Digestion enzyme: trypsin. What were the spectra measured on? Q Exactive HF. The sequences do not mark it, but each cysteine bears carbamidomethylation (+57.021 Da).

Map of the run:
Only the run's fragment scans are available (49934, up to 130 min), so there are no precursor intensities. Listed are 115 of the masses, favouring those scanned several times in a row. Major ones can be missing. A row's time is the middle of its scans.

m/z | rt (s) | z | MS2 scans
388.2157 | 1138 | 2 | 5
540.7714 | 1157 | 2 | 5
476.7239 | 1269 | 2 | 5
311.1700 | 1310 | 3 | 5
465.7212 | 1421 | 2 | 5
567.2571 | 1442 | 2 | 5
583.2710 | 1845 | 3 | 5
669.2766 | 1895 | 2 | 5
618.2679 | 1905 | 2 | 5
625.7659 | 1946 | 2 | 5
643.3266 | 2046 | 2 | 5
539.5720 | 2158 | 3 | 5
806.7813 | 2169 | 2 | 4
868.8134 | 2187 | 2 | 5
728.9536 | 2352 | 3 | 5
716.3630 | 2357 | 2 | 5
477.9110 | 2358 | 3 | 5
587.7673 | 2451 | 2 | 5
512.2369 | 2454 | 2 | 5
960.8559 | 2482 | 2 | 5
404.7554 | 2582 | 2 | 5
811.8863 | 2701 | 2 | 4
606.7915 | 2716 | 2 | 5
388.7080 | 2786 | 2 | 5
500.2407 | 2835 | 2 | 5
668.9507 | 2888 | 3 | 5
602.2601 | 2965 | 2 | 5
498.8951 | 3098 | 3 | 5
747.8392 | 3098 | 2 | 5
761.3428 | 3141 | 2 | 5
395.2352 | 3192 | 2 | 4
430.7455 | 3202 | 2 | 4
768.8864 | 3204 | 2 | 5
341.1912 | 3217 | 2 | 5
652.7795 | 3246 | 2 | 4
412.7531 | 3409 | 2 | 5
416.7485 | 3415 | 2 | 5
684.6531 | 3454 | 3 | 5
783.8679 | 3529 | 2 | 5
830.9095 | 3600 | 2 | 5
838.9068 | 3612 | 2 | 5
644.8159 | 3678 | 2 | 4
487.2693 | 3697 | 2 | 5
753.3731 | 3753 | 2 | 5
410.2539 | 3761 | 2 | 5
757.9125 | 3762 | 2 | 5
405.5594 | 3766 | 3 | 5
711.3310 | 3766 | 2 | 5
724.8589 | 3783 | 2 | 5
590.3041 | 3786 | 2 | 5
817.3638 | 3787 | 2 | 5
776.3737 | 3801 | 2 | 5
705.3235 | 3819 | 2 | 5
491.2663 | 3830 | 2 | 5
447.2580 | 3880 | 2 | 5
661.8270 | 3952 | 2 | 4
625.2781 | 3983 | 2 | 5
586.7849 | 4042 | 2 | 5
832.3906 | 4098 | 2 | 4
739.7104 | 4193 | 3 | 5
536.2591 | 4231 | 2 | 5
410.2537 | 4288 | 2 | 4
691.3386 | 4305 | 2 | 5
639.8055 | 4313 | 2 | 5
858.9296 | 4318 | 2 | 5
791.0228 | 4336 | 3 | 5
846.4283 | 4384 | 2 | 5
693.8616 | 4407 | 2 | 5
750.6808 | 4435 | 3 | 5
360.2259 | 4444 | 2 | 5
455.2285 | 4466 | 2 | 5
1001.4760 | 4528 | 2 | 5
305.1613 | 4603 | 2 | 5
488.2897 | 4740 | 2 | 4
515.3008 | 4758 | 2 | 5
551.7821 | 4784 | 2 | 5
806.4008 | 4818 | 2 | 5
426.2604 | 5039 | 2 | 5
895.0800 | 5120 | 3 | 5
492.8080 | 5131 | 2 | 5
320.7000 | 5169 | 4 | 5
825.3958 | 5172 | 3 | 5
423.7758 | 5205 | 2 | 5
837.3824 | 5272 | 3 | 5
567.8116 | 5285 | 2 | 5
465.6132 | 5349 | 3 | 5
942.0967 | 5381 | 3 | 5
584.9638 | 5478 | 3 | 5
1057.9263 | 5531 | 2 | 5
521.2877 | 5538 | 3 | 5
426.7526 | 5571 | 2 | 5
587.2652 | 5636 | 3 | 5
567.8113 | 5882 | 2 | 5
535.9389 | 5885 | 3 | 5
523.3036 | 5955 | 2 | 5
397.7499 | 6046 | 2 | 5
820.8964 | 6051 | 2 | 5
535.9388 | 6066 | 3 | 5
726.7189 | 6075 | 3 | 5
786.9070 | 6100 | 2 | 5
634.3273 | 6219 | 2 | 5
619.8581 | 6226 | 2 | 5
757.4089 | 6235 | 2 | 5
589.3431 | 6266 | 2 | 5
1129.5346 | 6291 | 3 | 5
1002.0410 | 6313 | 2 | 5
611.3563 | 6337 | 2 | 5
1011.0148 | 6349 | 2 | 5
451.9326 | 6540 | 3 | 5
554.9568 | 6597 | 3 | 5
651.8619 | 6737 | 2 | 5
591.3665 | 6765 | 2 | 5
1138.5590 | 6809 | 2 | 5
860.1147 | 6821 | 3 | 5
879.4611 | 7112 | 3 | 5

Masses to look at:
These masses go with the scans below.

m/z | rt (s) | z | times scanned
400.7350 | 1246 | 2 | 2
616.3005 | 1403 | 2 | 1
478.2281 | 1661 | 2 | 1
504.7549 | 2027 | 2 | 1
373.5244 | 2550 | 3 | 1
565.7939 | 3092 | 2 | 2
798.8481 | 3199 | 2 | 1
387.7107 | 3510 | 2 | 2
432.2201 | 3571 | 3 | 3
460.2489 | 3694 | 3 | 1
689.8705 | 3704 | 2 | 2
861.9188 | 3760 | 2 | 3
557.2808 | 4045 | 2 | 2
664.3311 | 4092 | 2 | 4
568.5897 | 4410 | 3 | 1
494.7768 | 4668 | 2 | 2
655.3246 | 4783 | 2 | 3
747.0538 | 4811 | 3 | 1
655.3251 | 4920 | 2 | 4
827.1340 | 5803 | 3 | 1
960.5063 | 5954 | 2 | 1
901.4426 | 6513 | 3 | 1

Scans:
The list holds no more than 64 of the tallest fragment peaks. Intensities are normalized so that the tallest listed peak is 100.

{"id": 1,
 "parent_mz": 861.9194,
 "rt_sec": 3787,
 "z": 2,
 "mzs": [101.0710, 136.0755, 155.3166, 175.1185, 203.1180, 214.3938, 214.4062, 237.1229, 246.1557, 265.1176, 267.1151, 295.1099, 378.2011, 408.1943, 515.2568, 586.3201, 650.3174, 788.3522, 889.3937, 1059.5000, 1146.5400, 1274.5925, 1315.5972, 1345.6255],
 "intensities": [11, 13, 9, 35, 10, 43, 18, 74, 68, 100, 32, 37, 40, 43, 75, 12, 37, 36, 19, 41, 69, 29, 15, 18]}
Putative IDs:
#1 TYLAQSGLTGTN[Deamidated]GPDAR (almost certain)
Annotated peaks:
m/z 265.1176: b2
m/z 515.2568: y5
m/z 237.1229: a2
m/z 1146.5400: y12
m/z 246.1557: y2
m/z 1059.5000: y11
m/z 378.2011: b3
m/z 788.3522: y8
m/z 175.1185: y1
m/z 1274.5925: y13
m/z 889.3937: y9
m/z 1345.6255: y14
m/z 136.0755: immonium Y
m/z 101.0710: immonium Q

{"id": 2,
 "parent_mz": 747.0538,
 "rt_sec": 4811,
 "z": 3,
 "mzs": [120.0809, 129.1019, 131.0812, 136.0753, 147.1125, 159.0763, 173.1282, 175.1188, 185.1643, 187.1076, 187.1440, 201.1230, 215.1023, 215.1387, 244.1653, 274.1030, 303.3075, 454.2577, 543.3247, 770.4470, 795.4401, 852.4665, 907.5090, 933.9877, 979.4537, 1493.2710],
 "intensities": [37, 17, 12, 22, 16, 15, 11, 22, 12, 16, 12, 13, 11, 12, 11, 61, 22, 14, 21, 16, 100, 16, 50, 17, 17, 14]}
Putative IDs:
#1 SADVYNPSTGQVIHQVPLASR (highly likely)
Annotated peaks:
m/z 795.4401: y15(2+)
m/z 274.1030: b3
m/z 907.5090: y8
m/z 175.1188: y1
m/z 136.0753: immonium Y
m/z 543.3247: y5
m/z 933.9877: y17(2+)
m/z 770.4470: y7
m/z 187.1076: DV-CO internal
m/z 852.4665: y16(2+)
m/z 159.0763: b2
m/z 454.2577: y8(2+)
m/z 131.0812: a2
m/z 215.1023: DV internal

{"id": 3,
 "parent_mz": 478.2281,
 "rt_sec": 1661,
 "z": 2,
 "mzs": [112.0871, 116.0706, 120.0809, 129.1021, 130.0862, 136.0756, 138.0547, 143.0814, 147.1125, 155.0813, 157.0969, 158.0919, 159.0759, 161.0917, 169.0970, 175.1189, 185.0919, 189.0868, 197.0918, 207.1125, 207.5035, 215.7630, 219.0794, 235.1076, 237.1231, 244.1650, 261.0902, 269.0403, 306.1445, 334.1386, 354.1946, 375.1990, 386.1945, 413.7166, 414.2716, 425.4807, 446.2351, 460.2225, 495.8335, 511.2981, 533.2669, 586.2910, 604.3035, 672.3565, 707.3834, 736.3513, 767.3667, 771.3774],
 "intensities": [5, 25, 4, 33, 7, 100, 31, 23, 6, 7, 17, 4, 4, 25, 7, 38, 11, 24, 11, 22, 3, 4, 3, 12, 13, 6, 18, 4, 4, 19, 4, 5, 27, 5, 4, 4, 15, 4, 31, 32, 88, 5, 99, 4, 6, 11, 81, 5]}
Putative IDs:
#1 STYASAAER (almost certain)
Annotated peaks:
m/z 136.0756: immonium Y
m/z 604.3035: y6
m/z 533.2669: y5
m/z 767.3667: y7
m/z 175.1189: y1
m/z 161.0917: a2
m/z 189.0868: b2
m/z 143.0814: AA internal
m/z 207.1125: YA-CO internal
m/z 334.1386: b3-H2O
m/z 446.2351: y4
m/z 235.1076: YA internal
m/z 375.1990: y3
m/z 586.2910: y6-H2O
m/z 112.0871: immonium R-NH3
m/z 158.0919: y1-NH3
m/z 159.0759: AS internal

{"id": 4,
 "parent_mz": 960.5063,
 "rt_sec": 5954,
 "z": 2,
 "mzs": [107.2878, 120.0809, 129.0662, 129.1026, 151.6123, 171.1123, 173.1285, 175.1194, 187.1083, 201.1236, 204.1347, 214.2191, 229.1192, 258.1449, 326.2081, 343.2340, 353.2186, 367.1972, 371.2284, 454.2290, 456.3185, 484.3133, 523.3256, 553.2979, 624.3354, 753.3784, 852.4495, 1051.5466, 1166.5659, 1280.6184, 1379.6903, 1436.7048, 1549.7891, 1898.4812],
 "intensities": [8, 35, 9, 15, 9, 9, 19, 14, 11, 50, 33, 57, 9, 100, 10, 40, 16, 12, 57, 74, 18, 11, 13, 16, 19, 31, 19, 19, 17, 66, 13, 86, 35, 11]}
Putative IDs:
#1 SLGLLGVNDAQVEAVSYGK (almost certain)
Annotated peaks:
m/z 258.1449: b3
m/z 1436.7048: y14
m/z 454.2290: y4
m/z 1280.6184: y12
m/z 371.2284: b4
m/z 201.1236: b2
m/z 343.2340: a4
m/z 1549.7891: y15
m/z 204.1347: y2
m/z 753.3784: y7
m/z 1051.5466: y10
m/z 624.3354: y6
m/z 852.4495: y8
m/z 173.1285: a2
m/z 456.3185: a5
m/z 1166.5659: y11
m/z 353.2186: b4-H2O
m/z 553.2979: y5
m/z 129.1026: y1-H2O
m/z 1379.6903: y13
m/z 523.3256: b6-H2O
m/z 367.1972: y3
m/z 484.3133: b5
m/z 187.1083: y2-NH3
m/z 229.1192: VE internal
m/z 171.1123: LG internal

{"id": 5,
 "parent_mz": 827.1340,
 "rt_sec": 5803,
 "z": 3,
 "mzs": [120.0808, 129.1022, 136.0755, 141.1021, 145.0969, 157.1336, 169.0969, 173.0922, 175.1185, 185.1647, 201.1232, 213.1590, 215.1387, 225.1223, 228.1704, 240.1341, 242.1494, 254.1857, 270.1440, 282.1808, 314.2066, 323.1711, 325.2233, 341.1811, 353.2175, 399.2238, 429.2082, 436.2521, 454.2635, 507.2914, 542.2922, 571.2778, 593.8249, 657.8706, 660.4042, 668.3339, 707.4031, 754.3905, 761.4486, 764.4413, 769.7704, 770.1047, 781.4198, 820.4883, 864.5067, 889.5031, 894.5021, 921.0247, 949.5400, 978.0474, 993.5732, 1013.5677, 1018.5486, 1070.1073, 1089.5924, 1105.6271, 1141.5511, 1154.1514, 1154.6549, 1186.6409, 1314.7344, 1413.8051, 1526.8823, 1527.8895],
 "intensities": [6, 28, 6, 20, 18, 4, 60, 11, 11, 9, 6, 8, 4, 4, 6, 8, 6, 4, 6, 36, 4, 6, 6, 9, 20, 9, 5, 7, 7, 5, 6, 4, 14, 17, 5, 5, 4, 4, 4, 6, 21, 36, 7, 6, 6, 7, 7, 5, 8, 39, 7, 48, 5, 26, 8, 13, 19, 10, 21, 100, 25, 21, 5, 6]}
Putative IDs:
#1 TAPAALM[Oxidation]PLALYQQVKDHVLRK (more likely than not)
#2 TAPALAM[Oxidation]PLALYQQVKDHVLRK (less likely)
The peaks leave doubt about the order of one residue pair.
Annotated peaks, taking the likeliest candidate:
m/z 978.0474: y16(2+)
m/z 282.1808: PLA internal
m/z 770.1047: y20(3+) M+1
m/z 129.1022: y1-H2O
m/z 1070.1073: y18(2+)
m/z 769.7704: y20(3+)
m/z 1154.6549: y20(2+) M+1
m/z 1413.8051: y11
m/z 353.2175: PAAL internal
m/z 145.0969: a2
m/z 1105.6271: y19(2+)
m/z 173.0922: b2
m/z 1154.1514: y20(2+)
m/z 341.1811: b4
m/z 240.1341: APA internal
m/z 242.1494: a3
m/z 323.1711: b4-H2O
m/z 270.1440: b3
m/z 136.0755: immonium Y
m/z 1527.8895: y12 M+1
m/z 507.2914: b6-H2O
m/z 1526.8823: y12
m/z 707.4031: y11(2+)

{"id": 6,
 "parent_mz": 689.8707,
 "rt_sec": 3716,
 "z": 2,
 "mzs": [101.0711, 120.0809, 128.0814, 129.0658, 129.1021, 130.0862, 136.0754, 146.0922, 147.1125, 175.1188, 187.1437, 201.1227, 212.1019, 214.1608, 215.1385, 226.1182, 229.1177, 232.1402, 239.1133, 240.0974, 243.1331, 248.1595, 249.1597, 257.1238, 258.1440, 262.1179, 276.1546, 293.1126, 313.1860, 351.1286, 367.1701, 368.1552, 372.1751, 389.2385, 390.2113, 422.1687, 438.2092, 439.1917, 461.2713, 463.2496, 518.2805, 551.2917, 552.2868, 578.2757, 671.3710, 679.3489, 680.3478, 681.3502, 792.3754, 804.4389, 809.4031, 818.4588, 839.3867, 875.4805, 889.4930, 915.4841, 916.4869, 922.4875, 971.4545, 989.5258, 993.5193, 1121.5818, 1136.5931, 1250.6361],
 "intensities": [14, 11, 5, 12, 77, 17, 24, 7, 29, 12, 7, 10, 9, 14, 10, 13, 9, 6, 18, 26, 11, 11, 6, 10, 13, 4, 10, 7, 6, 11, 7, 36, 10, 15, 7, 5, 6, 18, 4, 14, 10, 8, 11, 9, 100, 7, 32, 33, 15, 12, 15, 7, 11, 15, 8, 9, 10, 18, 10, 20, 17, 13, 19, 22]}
Putative IDs:
#1 KNFNALLDNTTK (almost certain)
Annotated peaks:
m/z 129.1021: y1-H2O
m/z 681.3502: precursor-NH3(2+)
m/z 147.1125: y1
m/z 1250.6361: y11
m/z 989.5258: y9
m/z 1136.5931: y10
m/z 130.0862: y1-NH3
m/z 875.4805: y8
m/z 463.2496: y4
m/z 226.1182: b2-NH3
m/z 804.4389: y7
m/z 120.0809: immonium F
m/z 248.1595: y2
m/z 916.4869: b8
m/z 578.2757: y5
m/z 390.2113: b3
Looks chimeric with: QQQALQYELEK, charge 2, m/z 689.35; its peaks: b2 257.1238, y2 276.1546, y3 389.2385, y4 518.2805, y6 809.4031, y7 922.4875, y8 993.5193, y9 1121.5818

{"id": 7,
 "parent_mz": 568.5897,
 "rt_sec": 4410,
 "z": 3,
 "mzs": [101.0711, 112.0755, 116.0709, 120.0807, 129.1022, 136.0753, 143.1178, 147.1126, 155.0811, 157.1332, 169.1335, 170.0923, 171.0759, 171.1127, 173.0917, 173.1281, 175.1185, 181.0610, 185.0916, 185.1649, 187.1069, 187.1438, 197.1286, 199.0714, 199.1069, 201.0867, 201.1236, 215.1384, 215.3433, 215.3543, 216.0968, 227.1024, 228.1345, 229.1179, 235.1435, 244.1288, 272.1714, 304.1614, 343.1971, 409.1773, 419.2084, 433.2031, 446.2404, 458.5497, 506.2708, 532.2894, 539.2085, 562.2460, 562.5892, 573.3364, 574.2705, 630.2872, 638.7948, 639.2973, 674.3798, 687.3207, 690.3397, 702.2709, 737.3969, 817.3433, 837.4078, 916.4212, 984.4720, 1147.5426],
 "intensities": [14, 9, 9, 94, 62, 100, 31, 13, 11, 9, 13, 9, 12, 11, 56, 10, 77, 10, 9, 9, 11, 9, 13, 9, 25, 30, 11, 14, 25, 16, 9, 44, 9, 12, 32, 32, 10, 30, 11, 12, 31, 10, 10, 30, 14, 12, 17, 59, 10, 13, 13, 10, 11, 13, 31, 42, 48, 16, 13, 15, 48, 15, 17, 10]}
Putative IDs: no peptide assigned

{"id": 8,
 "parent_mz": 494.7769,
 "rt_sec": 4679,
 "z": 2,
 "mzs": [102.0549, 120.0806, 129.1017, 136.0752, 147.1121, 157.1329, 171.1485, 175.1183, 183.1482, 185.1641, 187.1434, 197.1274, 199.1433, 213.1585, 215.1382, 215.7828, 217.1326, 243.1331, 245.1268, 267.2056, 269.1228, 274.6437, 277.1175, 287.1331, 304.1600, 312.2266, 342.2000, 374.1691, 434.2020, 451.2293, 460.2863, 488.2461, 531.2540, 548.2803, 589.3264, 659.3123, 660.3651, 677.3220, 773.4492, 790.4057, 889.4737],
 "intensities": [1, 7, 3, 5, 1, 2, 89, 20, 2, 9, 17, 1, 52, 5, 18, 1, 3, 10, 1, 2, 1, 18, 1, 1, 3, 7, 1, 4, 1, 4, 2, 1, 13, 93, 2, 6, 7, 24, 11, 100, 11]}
Putative IDs:
#1 VVLEPFER (almost certain)
Annotated peaks:
m/z 790.4057: y6
m/z 548.2803: y4
m/z 171.1485: a2
m/z 199.1433: b2
m/z 677.3220: y5
m/z 175.1183: y1
m/z 274.6437: y4(2+)
m/z 531.2540: y4-NH3
m/z 889.4737: y7
m/z 243.1331: LE internal
m/z 185.1641: VL-CO internal
m/z 312.2266: b3
m/z 120.0806: immonium F
m/z 659.3123: y5-H2O
m/z 213.1585: VL internal
m/z 451.2293: y3
m/z 374.1691: EPF internal
m/z 304.1600: y2
m/z 217.1326: PF-CO internal
m/z 245.1268: PF internal
m/z 287.1331: y2-NH3
m/z 102.0549: immonium E
m/z 434.2020: y3-NH3
m/z 277.1175: FE internal
m/z 342.2000: VLE internal
Looks chimeric with: TLLAETLAR, charge 2, m/z 494.30; its peaks: b2 215.1382, y4 460.2863, y5 589.3264, y6 660.3651, y7 773.4492

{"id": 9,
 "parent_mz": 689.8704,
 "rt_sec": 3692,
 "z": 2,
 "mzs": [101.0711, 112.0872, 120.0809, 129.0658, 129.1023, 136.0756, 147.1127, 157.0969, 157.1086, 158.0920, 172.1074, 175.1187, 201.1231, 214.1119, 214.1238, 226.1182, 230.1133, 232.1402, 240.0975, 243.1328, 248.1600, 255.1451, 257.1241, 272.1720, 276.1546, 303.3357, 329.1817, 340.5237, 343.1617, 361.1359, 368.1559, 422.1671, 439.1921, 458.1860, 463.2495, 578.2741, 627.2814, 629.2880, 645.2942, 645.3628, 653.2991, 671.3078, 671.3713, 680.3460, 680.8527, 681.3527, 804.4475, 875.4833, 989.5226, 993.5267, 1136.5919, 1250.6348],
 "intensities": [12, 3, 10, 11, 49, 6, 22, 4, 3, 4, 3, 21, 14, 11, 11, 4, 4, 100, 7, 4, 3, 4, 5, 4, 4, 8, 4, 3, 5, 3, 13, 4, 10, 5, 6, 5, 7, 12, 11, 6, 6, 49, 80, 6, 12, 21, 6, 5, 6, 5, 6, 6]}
The same precursor as scan 6 and at about the same time. The peaks in common include scan 6's y2, y4, y5, y7, y8, y9, y10 and y11.
Putative IDs:
#1 KNFNALLDNTTK (almost certain)
Annotated peaks:
m/z 129.1023: y1-H2O
m/z 147.1127: y1
m/z 681.3527: precursor-NH3(2+)
m/z 120.0809: immonium F
m/z 1250.6348: y11
m/z 804.4475: y7
m/z 989.5226: y9
m/z 1136.5919: y10
m/z 463.2495: y4
m/z 578.2741: y5
m/z 875.4833: y8
m/z 226.1182: b2-NH3
m/z 248.1600: y2

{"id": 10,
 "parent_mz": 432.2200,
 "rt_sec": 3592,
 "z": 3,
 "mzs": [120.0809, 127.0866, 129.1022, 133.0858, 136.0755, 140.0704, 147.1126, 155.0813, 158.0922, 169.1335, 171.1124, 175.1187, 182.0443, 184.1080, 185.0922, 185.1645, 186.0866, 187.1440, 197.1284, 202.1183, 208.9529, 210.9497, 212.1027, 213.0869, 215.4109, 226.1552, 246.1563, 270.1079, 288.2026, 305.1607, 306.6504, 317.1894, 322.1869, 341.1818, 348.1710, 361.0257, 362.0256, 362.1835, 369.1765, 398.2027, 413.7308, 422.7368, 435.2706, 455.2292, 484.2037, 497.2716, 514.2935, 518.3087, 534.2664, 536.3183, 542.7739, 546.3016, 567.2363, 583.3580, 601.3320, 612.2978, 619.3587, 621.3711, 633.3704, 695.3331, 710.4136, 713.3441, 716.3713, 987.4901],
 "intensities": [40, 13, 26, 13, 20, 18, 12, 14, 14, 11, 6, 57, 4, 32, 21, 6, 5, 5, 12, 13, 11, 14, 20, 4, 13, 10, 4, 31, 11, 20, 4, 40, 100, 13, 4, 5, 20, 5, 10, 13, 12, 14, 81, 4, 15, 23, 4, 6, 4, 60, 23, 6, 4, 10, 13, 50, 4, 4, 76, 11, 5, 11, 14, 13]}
Putative IDs:
#1 KPGDVDM[Oxidation]TIFR (almost certain)
Annotated peaks:
m/z 322.1869: y2
m/z 435.2706: y3
m/z 536.3183: y4
m/z 175.1187: y1
m/z 612.2978: b6
m/z 120.0809: immonium F
m/z 270.1079: PGD internal
m/z 497.2716: b5
m/z 305.1607: y2-NH3
m/z 484.2037: PGDVD internal
m/z 158.0922: y1-NH3
m/z 155.0813: PG internal
m/z 127.0866: PG-CO internal
m/z 133.0858: b3-H2O(2+)
m/z 398.2027: b4
m/z 695.3331: b7-CH4SO
m/z 226.1552: b2
m/z 369.1765: PGDV internal
m/z 518.3087: y4-H2O
m/z 619.3587: y5-CH4SO
m/z 306.6504: b6(2+)

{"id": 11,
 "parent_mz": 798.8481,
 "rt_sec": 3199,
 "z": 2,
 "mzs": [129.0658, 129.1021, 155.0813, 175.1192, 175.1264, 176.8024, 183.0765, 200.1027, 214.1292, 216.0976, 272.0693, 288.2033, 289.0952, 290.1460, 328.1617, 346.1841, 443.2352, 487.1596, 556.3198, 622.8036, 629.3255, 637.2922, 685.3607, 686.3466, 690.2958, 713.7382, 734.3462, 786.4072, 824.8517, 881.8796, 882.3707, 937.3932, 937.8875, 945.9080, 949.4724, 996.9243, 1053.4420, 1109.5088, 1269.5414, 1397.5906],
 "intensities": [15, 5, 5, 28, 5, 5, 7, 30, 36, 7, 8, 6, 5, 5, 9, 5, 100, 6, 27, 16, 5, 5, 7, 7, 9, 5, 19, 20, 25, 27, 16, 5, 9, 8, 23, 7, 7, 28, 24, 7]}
Putative IDs:
#1 AQQCCYTEIPGGGR (almost certain)
Annotated peaks:
m/z 443.2352: y5
m/z 214.1292: y2-H2O
m/z 200.1027: b2
m/z 175.1192: y1
m/z 1109.5088: y10
m/z 556.3198: y6
m/z 1269.5414: y11
m/z 949.4724: y9
m/z 786.4072: y8
m/z 328.1617: b3
m/z 690.2958: y12-H2O(2+)
m/z 183.0765: b2-NH3
m/z 1397.5906: y12
m/z 685.3607: y7
m/z 346.1841: y4
m/z 155.0813: PG internal
m/z 289.0952: QC internal

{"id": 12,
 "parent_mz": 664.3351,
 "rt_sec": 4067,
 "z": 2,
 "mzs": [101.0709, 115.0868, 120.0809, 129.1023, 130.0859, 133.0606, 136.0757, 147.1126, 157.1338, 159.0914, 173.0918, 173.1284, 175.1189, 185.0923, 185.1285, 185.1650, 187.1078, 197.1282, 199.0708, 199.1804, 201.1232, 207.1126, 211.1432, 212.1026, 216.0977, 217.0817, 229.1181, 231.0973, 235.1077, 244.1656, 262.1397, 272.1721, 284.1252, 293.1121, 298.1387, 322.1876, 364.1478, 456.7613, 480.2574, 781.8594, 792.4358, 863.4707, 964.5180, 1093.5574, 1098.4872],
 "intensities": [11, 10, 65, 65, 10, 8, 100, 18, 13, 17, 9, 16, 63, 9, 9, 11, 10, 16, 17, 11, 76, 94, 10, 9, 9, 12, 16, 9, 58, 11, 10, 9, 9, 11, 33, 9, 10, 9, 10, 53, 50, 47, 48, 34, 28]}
Putative IDs:
#1 AYETAQGTAIFR (highly likely)
Annotated peaks:
m/z 136.0757: immonium Y
m/z 207.1126: a2
m/z 120.0809: immonium F
m/z 175.1189: y1
m/z 235.1077: b2
m/z 792.4358: y7
m/z 964.5180: y9
m/z 863.4707: y8
m/z 1093.5574: y10
m/z 157.1338: AI-CO internal
m/z 101.0709: immonium Q
m/z 293.1121: YE internal
m/z 364.1478: b3
m/z 173.0918: TA internal
m/z 231.0973: ET internal
m/z 322.1876: y2
m/z 185.1285: AI internal

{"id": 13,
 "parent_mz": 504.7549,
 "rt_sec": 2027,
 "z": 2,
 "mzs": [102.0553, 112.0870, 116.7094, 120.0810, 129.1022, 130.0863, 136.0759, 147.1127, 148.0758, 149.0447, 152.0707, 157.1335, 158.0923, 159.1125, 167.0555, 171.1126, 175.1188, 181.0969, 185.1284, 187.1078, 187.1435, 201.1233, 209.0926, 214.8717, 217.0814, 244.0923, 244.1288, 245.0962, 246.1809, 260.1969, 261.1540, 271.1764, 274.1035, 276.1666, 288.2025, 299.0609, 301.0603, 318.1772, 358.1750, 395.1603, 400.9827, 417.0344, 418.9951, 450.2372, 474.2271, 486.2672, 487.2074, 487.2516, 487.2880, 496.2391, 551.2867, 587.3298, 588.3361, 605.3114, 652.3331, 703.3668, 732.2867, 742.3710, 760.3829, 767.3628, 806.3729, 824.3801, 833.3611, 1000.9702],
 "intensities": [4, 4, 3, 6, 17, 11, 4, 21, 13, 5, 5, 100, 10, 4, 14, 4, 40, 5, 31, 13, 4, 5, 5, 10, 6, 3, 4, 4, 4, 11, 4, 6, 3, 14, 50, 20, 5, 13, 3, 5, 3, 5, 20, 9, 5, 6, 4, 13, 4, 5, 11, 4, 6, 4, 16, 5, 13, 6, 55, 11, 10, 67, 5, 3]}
Putative IDs:
#1 ALGDTTGM[Oxidation]VK (almost certain)
Annotated peaks:
m/z 157.1335: a2
m/z 824.3801: y8
m/z 760.3829: y8-CH4SO
m/z 185.1284: b2
m/z 147.1127: y1
m/z 129.1022: y1-H2O
m/z 652.3331: y6
m/z 767.3628: y7
m/z 130.0863: y1-NH3
m/z 551.2867: y5
m/z 806.3729: y8-H2O
m/z 450.2372: y4
m/z 588.3361: y6-CH4SO
m/z 496.2391: precursor-NH3(2+)
m/z 703.3668: y7-CH4SO
m/z 487.2880: y5-CH4SO
m/z 246.1809: y2
m/z 274.1035: GDT internal

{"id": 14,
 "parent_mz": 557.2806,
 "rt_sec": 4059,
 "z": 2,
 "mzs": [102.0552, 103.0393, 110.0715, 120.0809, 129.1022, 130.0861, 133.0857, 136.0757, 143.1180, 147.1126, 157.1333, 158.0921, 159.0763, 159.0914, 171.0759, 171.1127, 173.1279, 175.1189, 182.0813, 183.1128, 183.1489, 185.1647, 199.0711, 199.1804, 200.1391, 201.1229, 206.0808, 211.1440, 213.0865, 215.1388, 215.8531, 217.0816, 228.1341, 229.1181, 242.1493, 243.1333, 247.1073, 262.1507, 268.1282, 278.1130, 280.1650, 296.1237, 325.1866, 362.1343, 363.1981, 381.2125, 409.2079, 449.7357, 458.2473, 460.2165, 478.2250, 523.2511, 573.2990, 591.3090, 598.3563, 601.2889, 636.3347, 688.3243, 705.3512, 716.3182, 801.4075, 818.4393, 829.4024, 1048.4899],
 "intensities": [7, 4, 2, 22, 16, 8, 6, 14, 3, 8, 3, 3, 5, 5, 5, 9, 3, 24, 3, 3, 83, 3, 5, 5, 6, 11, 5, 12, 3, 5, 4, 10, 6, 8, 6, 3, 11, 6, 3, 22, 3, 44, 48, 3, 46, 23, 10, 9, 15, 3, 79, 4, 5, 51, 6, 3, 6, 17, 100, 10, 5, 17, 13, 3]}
Putative IDs:
#1 [Gln->pyro-Glu]-QSPINIDTSR (almost certain)
Annotated peaks:
m/z 705.3512: y6
m/z 183.1489: PI-CO internal
m/z 478.2250: y4
m/z 591.3090: y5
m/z 325.1866: PIN internal
m/z 363.1981: y3
m/z 296.1237: b3
m/z 175.1189: y1
m/z 381.2125: a4
m/z 278.1130: b3-H2O
m/z 688.3243: y6-NH3
m/z 818.4393: y7
m/z 458.2473: y8(2+)
m/z 211.1440: PI internal
m/z 201.1229: ID-CO internal
m/z 409.2079: b4
m/z 217.0816: DT internal
m/z 449.7357: y8-NH3(2+)
m/z 229.1181: ID internal
m/z 636.3347: b6
m/z 200.1391: IN-CO internal
m/z 228.1341: IN internal
m/z 262.1507: y2
m/z 171.0759: a2
m/z 199.0711: b2
m/z 801.4075: y7-NH3
m/z 573.2990: y5-H2O
m/z 523.2511: b5
m/z 158.0921: y1-NH3
m/z 268.1282: a3
m/z 460.2165: y4-H2O

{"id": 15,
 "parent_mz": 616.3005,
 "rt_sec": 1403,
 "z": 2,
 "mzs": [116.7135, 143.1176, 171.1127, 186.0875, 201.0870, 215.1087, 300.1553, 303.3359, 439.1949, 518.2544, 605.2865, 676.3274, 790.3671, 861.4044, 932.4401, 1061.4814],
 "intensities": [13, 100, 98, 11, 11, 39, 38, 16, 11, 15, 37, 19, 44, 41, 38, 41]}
Putative IDs:
#1 AVEAANASGDAQK (almost certain)
Annotated peaks:
m/z 143.1176: a2
m/z 171.1127: b2
m/z 790.3671: y8
m/z 861.4044: y9
m/z 1061.4814: y11
m/z 300.1553: b3
m/z 932.4401: y10
m/z 605.2865: y6
m/z 676.3274: y7
m/z 518.2544: y5
m/z 186.0875: AN internal
m/z 201.0870: EA internal

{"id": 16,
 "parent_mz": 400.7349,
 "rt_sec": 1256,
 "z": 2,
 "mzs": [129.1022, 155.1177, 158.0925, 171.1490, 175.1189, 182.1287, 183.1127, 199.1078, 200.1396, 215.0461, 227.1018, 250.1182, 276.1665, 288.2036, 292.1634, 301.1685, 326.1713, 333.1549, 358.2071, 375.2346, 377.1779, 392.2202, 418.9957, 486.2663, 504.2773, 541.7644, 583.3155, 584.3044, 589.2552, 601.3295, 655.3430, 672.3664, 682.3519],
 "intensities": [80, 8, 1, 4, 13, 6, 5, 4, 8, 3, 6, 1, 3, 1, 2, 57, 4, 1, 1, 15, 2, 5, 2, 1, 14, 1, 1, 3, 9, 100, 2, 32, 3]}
Putative IDs:
#1 KAPEVTR (almost certain)
Annotated peaks:
m/z 601.3295: y5
m/z 301.1685: y5(2+)
m/z 672.3664: y6
m/z 375.2346: y3
m/z 504.2773: y4
m/z 175.1189: y1
m/z 200.1396: b2
m/z 227.1018: PE internal
m/z 182.1287: b2-H2O
m/z 183.1127: b2-NH3
m/z 392.2202: precursor-NH3(2+)
m/z 326.1713: PEV internal
m/z 199.1078: PE-CO internal
m/z 584.3044: y5-NH3
m/z 276.1665: y2
m/z 292.1634: y5-H2O(2+)
m/z 655.3430: y6-NH3
m/z 158.0925: y1-NH3
m/z 358.2071: y3-NH3
m/z 486.2663: y4-H2O
m/z 583.3155: y5-H2O

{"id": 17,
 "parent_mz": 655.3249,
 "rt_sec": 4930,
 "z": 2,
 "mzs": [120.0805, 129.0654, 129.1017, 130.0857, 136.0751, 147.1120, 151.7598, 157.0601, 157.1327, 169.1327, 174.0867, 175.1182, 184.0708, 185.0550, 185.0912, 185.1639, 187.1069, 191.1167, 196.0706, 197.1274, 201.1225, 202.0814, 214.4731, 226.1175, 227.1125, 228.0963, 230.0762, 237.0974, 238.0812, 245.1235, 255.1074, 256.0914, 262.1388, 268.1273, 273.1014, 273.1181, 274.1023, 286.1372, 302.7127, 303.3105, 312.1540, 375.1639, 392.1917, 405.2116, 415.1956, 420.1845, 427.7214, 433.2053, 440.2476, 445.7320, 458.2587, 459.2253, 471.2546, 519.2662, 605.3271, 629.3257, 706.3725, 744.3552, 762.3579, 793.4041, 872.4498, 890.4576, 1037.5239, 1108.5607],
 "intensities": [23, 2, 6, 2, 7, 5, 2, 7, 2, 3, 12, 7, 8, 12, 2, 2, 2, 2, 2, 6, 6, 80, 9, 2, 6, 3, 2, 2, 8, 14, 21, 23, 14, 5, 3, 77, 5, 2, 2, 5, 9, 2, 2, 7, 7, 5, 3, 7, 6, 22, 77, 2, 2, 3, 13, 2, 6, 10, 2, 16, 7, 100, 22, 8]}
Putative IDs:
#1 NSAFPSTFPVDK (more likely than not)
Annotated peaks:
m/z 890.4576: y8
m/z 202.0814: b2
m/z 273.1181: b3
m/z 458.2587: y4
m/z 120.0805: immonium F
m/z 256.0914: b3-NH3
m/z 445.7320: y8(2+)
m/z 1037.5239: y9
m/z 255.1074: b3-H2O
m/z 793.4041: y7
m/z 245.1235: a3
m/z 262.1388: y2
m/z 605.3271: y5
m/z 185.0550: b2-NH3
m/z 174.0867: a2
m/z 312.1540: PVD internal
m/z 184.0708: b2-H2O
m/z 1108.5607: y10
m/z 872.4498: y8-H2O
m/z 433.2053: FPST internal
m/z 706.3725: y6
m/z 197.1274: PV internal
m/z 129.1017: y1-H2O
m/z 440.2476: y4-H2O
m/z 268.1273: PST-H2O internal
m/z 420.1845: b4
m/z 147.1120: y1
m/z 519.2662: y9(2+)
m/z 169.1327: PV-CO internal
m/z 629.3257: PSTFPV internal
m/z 286.1372: PST internal
m/z 130.0857: y1-NH3
m/z 185.0912: PS internal
m/z 392.1917: a4

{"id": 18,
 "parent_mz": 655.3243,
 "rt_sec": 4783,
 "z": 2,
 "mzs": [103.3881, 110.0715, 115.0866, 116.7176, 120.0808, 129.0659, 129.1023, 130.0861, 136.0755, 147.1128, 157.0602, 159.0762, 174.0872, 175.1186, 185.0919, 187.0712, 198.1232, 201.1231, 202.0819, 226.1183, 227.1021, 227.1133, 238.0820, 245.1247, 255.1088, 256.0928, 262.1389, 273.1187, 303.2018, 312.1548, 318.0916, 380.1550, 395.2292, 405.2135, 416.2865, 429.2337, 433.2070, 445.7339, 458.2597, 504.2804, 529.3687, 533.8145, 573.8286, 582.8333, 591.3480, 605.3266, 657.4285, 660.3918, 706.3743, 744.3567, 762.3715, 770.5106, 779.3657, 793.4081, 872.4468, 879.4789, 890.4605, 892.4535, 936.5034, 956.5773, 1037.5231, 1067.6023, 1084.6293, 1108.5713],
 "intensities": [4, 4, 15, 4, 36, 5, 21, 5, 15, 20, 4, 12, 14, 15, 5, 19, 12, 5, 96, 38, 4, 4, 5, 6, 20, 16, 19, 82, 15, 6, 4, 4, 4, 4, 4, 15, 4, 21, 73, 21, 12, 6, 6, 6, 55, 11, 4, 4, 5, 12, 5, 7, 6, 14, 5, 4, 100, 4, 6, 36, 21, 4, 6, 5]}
Putative IDs:
#1 NSAFPSTFPVDK (more likely than not)
Annotated peaks:
m/z 890.4605: y8
m/z 202.0819: b2
m/z 273.1187: b3
m/z 458.2597: y4
m/z 120.0808: immonium F
m/z 1037.5231: y9
m/z 445.7339: y8(2+)
m/z 129.1023: y1-H2O
m/z 147.1128: y1
m/z 255.1088: b3-H2O
m/z 262.1389: y2
m/z 256.0928: b3-NH3
m/z 174.0872: a2
m/z 793.4081: y7
m/z 159.0762: SA internal
m/z 605.3266: y5
m/z 245.1247: a3
m/z 312.1548: PVD internal
m/z 130.0861: y1-NH3
m/z 1108.5713: y10
m/z 185.0919: PS internal
m/z 706.3743: y6
m/z 872.4468: y8-H2O
m/z 433.2070: FPST internal

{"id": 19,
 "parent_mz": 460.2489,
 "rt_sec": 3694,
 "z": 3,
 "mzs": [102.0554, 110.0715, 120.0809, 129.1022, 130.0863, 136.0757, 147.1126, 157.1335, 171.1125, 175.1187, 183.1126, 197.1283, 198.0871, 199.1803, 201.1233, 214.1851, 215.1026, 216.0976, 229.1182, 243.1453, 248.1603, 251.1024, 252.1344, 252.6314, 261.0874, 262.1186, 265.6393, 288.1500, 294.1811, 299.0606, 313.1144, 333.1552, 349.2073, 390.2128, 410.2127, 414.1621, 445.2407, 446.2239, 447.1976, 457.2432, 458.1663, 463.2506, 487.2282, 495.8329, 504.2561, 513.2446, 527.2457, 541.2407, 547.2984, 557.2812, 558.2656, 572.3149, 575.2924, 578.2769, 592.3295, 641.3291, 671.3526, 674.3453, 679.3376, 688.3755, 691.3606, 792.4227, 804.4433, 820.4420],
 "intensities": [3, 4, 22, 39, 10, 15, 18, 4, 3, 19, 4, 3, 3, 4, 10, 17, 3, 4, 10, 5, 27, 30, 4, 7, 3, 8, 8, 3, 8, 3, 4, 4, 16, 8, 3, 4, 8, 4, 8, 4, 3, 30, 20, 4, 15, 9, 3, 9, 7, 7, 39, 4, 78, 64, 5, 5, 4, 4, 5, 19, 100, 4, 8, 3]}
The same neutral mass as scan 9, in a different charge state and at about the same time. The peaks in common include scan 9's y1, y2, y4, y5 and y7.
Putative IDs:
#1 KNFNALLDNTTK (almost certain)
Annotated peaks:
m/z 691.3606: y6
m/z 575.2924: b5
m/z 578.2769: y5
m/z 558.2656: b5-NH3
m/z 129.1022: y1-H2O
m/z 463.2506: y4
m/z 248.1603: y2
m/z 120.0809: immonium F
m/z 487.2282: b4-NH3
m/z 688.3755: b6
m/z 147.1126: y1
m/z 349.2073: y3
m/z 504.2561: b4
m/z 201.1233: LD-CO internal
m/z 229.1182: LD internal
m/z 130.0863: y1-NH3
m/z 447.1976: NFNA internal
m/z 804.4433: y7
m/z 445.2407: y4-H2O
m/z 262.1186: NF internal
m/z 390.2128: b3
m/z 557.2812: b5-H2O
m/z 547.2984: a5
m/z 252.6314: b4(2+)
m/z 243.1453: b2
m/z 671.3526: b6-NH3
m/z 216.0976: NT internal
m/z 333.1552: FNA internal
m/z 446.2239: y4-NH3
m/z 288.1500: b5(2+)
m/z 198.0871: NT-H2O internal

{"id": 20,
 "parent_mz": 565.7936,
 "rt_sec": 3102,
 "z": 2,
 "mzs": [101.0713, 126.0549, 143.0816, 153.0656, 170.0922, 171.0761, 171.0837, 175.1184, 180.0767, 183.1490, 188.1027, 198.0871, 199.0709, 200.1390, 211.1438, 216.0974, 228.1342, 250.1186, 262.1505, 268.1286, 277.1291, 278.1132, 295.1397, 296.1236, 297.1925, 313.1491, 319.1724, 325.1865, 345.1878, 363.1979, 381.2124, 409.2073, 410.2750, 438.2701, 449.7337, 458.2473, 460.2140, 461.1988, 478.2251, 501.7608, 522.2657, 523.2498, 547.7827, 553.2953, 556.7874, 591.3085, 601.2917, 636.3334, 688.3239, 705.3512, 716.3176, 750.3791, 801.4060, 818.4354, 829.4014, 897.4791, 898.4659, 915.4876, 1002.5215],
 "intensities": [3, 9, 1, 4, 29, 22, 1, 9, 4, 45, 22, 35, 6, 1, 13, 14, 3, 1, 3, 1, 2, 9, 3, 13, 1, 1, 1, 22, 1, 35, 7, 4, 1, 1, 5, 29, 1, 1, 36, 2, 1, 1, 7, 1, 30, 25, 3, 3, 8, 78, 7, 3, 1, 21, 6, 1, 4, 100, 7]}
Compared with scan 14, this peptide measures about 17.03 Da heavier. Recurring here: scan 14's y1, y2, y3, y4, y5, y6, y7 and y8(2+). Moved by the same mass: scan 14's b2 to 216.0974, b3 to 313.1491.
Putative IDs:
#1 QSPINIDTSR (almost certain)
Annotated peaks:
m/z 915.4876: y8
m/z 705.3512: y6
m/z 183.1490: PI-CO internal
m/z 478.2251: y4
m/z 363.1979: y3
m/z 198.0871: b2-H2O
m/z 556.7874: precursor-H2O(2+)
m/z 458.2473: y8(2+)
m/z 591.3085: y5
m/z 188.1027: a2
m/z 325.1865: PIN internal
m/z 818.4354: y7
m/z 216.0974: b2
m/z 211.1438: PI internal
m/z 296.1236: b3-NH3
m/z 175.1184: y1
m/z 688.3239: y6-NH3
m/z 1002.5215: y9
m/z 199.0709: b2-NH3
m/z 449.7337: y8-NH3(2+)
m/z 898.4659: y8-NH3
m/z 409.2073: b4-NH3
m/z 262.1505: y2
m/z 228.1342: IN internal
m/z 750.3791: b7-H2O
m/z 101.0713: a1
m/z 636.3334: b6-NH3
m/z 295.1397: b3-H2O
m/z 501.7608: y9(2+)
m/z 523.2498: b5-NH3
m/z 553.2953: PINID internal
m/z 438.2701: PINI internal
m/z 897.4791: y8-H2O
m/z 200.1390: IN-CO internal
m/z 461.1988: y4-NH3
m/z 522.2657: b5-H2O
m/z 313.1491: b3
m/z 460.2140: y4-H2O
m/z 345.1878: y3-H2O
m/z 801.4060: y7-NH3

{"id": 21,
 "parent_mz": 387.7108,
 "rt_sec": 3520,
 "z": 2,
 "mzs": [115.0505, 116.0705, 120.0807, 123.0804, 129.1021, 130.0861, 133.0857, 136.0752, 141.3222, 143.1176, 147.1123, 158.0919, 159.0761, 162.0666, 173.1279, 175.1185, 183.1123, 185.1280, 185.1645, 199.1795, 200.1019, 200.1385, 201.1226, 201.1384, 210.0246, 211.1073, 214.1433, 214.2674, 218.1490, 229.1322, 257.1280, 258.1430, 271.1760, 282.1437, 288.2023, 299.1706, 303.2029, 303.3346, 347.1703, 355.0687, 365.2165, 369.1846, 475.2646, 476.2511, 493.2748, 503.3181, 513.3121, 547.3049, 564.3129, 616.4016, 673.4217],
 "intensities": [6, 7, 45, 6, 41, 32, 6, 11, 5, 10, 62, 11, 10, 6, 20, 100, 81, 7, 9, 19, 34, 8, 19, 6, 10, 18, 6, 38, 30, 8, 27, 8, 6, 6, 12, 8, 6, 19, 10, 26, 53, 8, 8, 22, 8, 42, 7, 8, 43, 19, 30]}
Putative IDs:
#1 [Gln->pyro-Glu]-QVAQFAK (almost certain)
Annotated peaks:
m/z 183.1123: a2
m/z 147.1123: y1
m/z 365.2165: y3
m/z 120.0807: immonium F
m/z 564.3129: y5
m/z 129.1021: y1-H2O
m/z 200.1019: AQ internal
m/z 130.0861: y1-NH3
m/z 218.1490: y2
m/z 476.2511: y4-NH3
m/z 201.1226: y2-NH3
m/z 211.1073: b2
m/z 347.1703: AQF internal
m/z 299.1706: VAQ internal
m/z 200.1385: y2-H2O
m/z 493.2748: y4
m/z 475.2646: y4-H2O
m/z 282.1437: b3

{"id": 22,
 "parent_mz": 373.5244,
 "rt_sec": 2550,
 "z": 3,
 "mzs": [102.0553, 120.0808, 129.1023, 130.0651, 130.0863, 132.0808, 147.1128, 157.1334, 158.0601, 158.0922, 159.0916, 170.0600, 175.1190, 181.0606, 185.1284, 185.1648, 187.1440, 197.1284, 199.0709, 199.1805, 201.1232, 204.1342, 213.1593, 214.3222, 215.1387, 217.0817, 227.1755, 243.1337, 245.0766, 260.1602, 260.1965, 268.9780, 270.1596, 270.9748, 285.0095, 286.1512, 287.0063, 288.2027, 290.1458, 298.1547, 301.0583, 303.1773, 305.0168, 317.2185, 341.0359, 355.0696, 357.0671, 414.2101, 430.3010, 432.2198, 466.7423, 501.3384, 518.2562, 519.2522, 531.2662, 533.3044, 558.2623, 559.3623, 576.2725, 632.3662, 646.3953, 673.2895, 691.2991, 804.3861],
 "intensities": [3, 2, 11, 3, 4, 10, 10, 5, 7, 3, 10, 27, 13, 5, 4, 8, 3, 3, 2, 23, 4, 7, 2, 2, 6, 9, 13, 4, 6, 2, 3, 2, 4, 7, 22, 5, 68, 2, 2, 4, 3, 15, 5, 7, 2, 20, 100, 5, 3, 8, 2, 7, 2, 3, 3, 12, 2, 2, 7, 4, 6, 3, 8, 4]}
Putative IDs:
#1 WKIDGSEQR (almost certain)
Annotated peaks:
m/z 303.1773: y2
m/z 175.1190: y1
m/z 159.0916: immonium W
m/z 432.2198: y3
m/z 691.2991: y6
m/z 576.2725: y5
m/z 286.1512: y2-NH3
m/z 414.2101: y3-H2O
m/z 298.1547: b2-NH3
m/z 804.3861: y7
m/z 673.2895: y6-H2O
m/z 102.0553: immonium E
m/z 158.0922: b2(2+)
m/z 519.2522: y4
m/z 466.7423: y8(2+)
m/z 558.2623: y5-H2O

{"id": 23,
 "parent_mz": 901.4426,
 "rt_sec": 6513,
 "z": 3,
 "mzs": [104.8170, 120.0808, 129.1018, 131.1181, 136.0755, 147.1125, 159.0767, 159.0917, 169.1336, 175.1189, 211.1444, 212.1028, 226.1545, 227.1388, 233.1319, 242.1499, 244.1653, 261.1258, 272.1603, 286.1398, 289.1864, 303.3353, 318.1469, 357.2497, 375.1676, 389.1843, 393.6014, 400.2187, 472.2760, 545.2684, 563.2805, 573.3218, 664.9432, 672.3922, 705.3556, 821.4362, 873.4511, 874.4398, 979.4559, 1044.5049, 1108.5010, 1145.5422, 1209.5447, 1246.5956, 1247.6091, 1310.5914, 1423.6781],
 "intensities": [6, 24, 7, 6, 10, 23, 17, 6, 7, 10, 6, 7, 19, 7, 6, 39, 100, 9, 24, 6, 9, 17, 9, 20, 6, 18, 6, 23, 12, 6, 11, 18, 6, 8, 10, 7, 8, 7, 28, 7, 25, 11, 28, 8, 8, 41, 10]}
Putative IDs:
#1 SALQYAASVAGLM[Oxidation]ITTECM[Oxidation]VTDLPK (almost certain)
Annotated peaks:
m/z 244.1653: y2
m/z 1310.5914: y11
m/z 242.1499: LQ internal
m/z 979.4559: y8
m/z 1209.5447: y10
m/z 1108.5010: y9
m/z 272.1603: b3
m/z 147.1125: y1
m/z 400.2187: b4
m/z 357.2497: y3
m/z 226.1545: y2-H2O
m/z 573.3218: y5
m/z 389.1843: AGLM[Oxidation] internal
m/z 159.0767: b2
m/z 472.2760: y4
m/z 563.2805: b5
m/z 1145.5422: y10-CH4SO
m/z 136.0755: immonium Y
m/z 705.3556: b7
m/z 1423.6781: y12
m/z 261.1258: LM[Oxidation] internal
m/z 318.1469: GLM[Oxidation] internal
m/z 1247.6091: y11-CH4SO M+1
m/z 672.3922: y6
m/z 873.4511: b9-H2O
m/z 1246.5956: y11-CH4SO
m/z 1044.5049: y9-CH4SO
m/z 227.1388: y2-NH3
m/z 129.1018: y1-H2O
m/z 211.1444: LP internal
m/z 233.1319: LM[Oxidation]-CO internal
m/z 545.2684: b5-H2O

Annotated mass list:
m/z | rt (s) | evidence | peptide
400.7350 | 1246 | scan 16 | KAPEVTR
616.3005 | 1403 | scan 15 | AVEAANASGDAQK
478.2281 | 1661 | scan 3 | STYASAAER
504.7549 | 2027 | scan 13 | ALGDTTGM[Oxidation]VK
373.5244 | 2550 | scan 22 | WKIDGSEQR
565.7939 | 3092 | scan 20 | QSPINIDTSR
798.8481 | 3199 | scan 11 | AQQCCYTEIPGGGR
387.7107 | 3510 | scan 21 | [Gln->pyro-Glu]-QVAQFAK
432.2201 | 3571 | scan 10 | KPGDVDM[Oxidation]TIFR
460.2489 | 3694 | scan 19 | KNFNALLDNTTK
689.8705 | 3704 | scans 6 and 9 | KNFNALLDNTTK
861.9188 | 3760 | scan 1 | TYLAQSGLTGTN[Deamidated]GPDAR
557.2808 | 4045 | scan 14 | [Gln->pyro-Glu]-QSPINIDTSR
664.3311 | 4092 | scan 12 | AYETAQGTAIFR
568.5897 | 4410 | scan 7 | unknown
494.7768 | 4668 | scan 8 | VVLEPFER
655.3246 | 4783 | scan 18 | NSAFPSTFPVDK (uncertain)
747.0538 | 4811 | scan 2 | SADVYNPSTGQVIHQVPLASR
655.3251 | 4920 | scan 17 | NSAFPSTFPVDK (uncertain)
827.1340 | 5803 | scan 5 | TAPAALM[Oxidation]PLALYQQVKDHVLRK (uncertain)
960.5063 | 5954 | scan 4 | SLGLLGVNDAQVEAVSYGK
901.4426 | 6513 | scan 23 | SALQYAASVAGLM[Oxidation]ITTECM[Oxidation]VTDLPK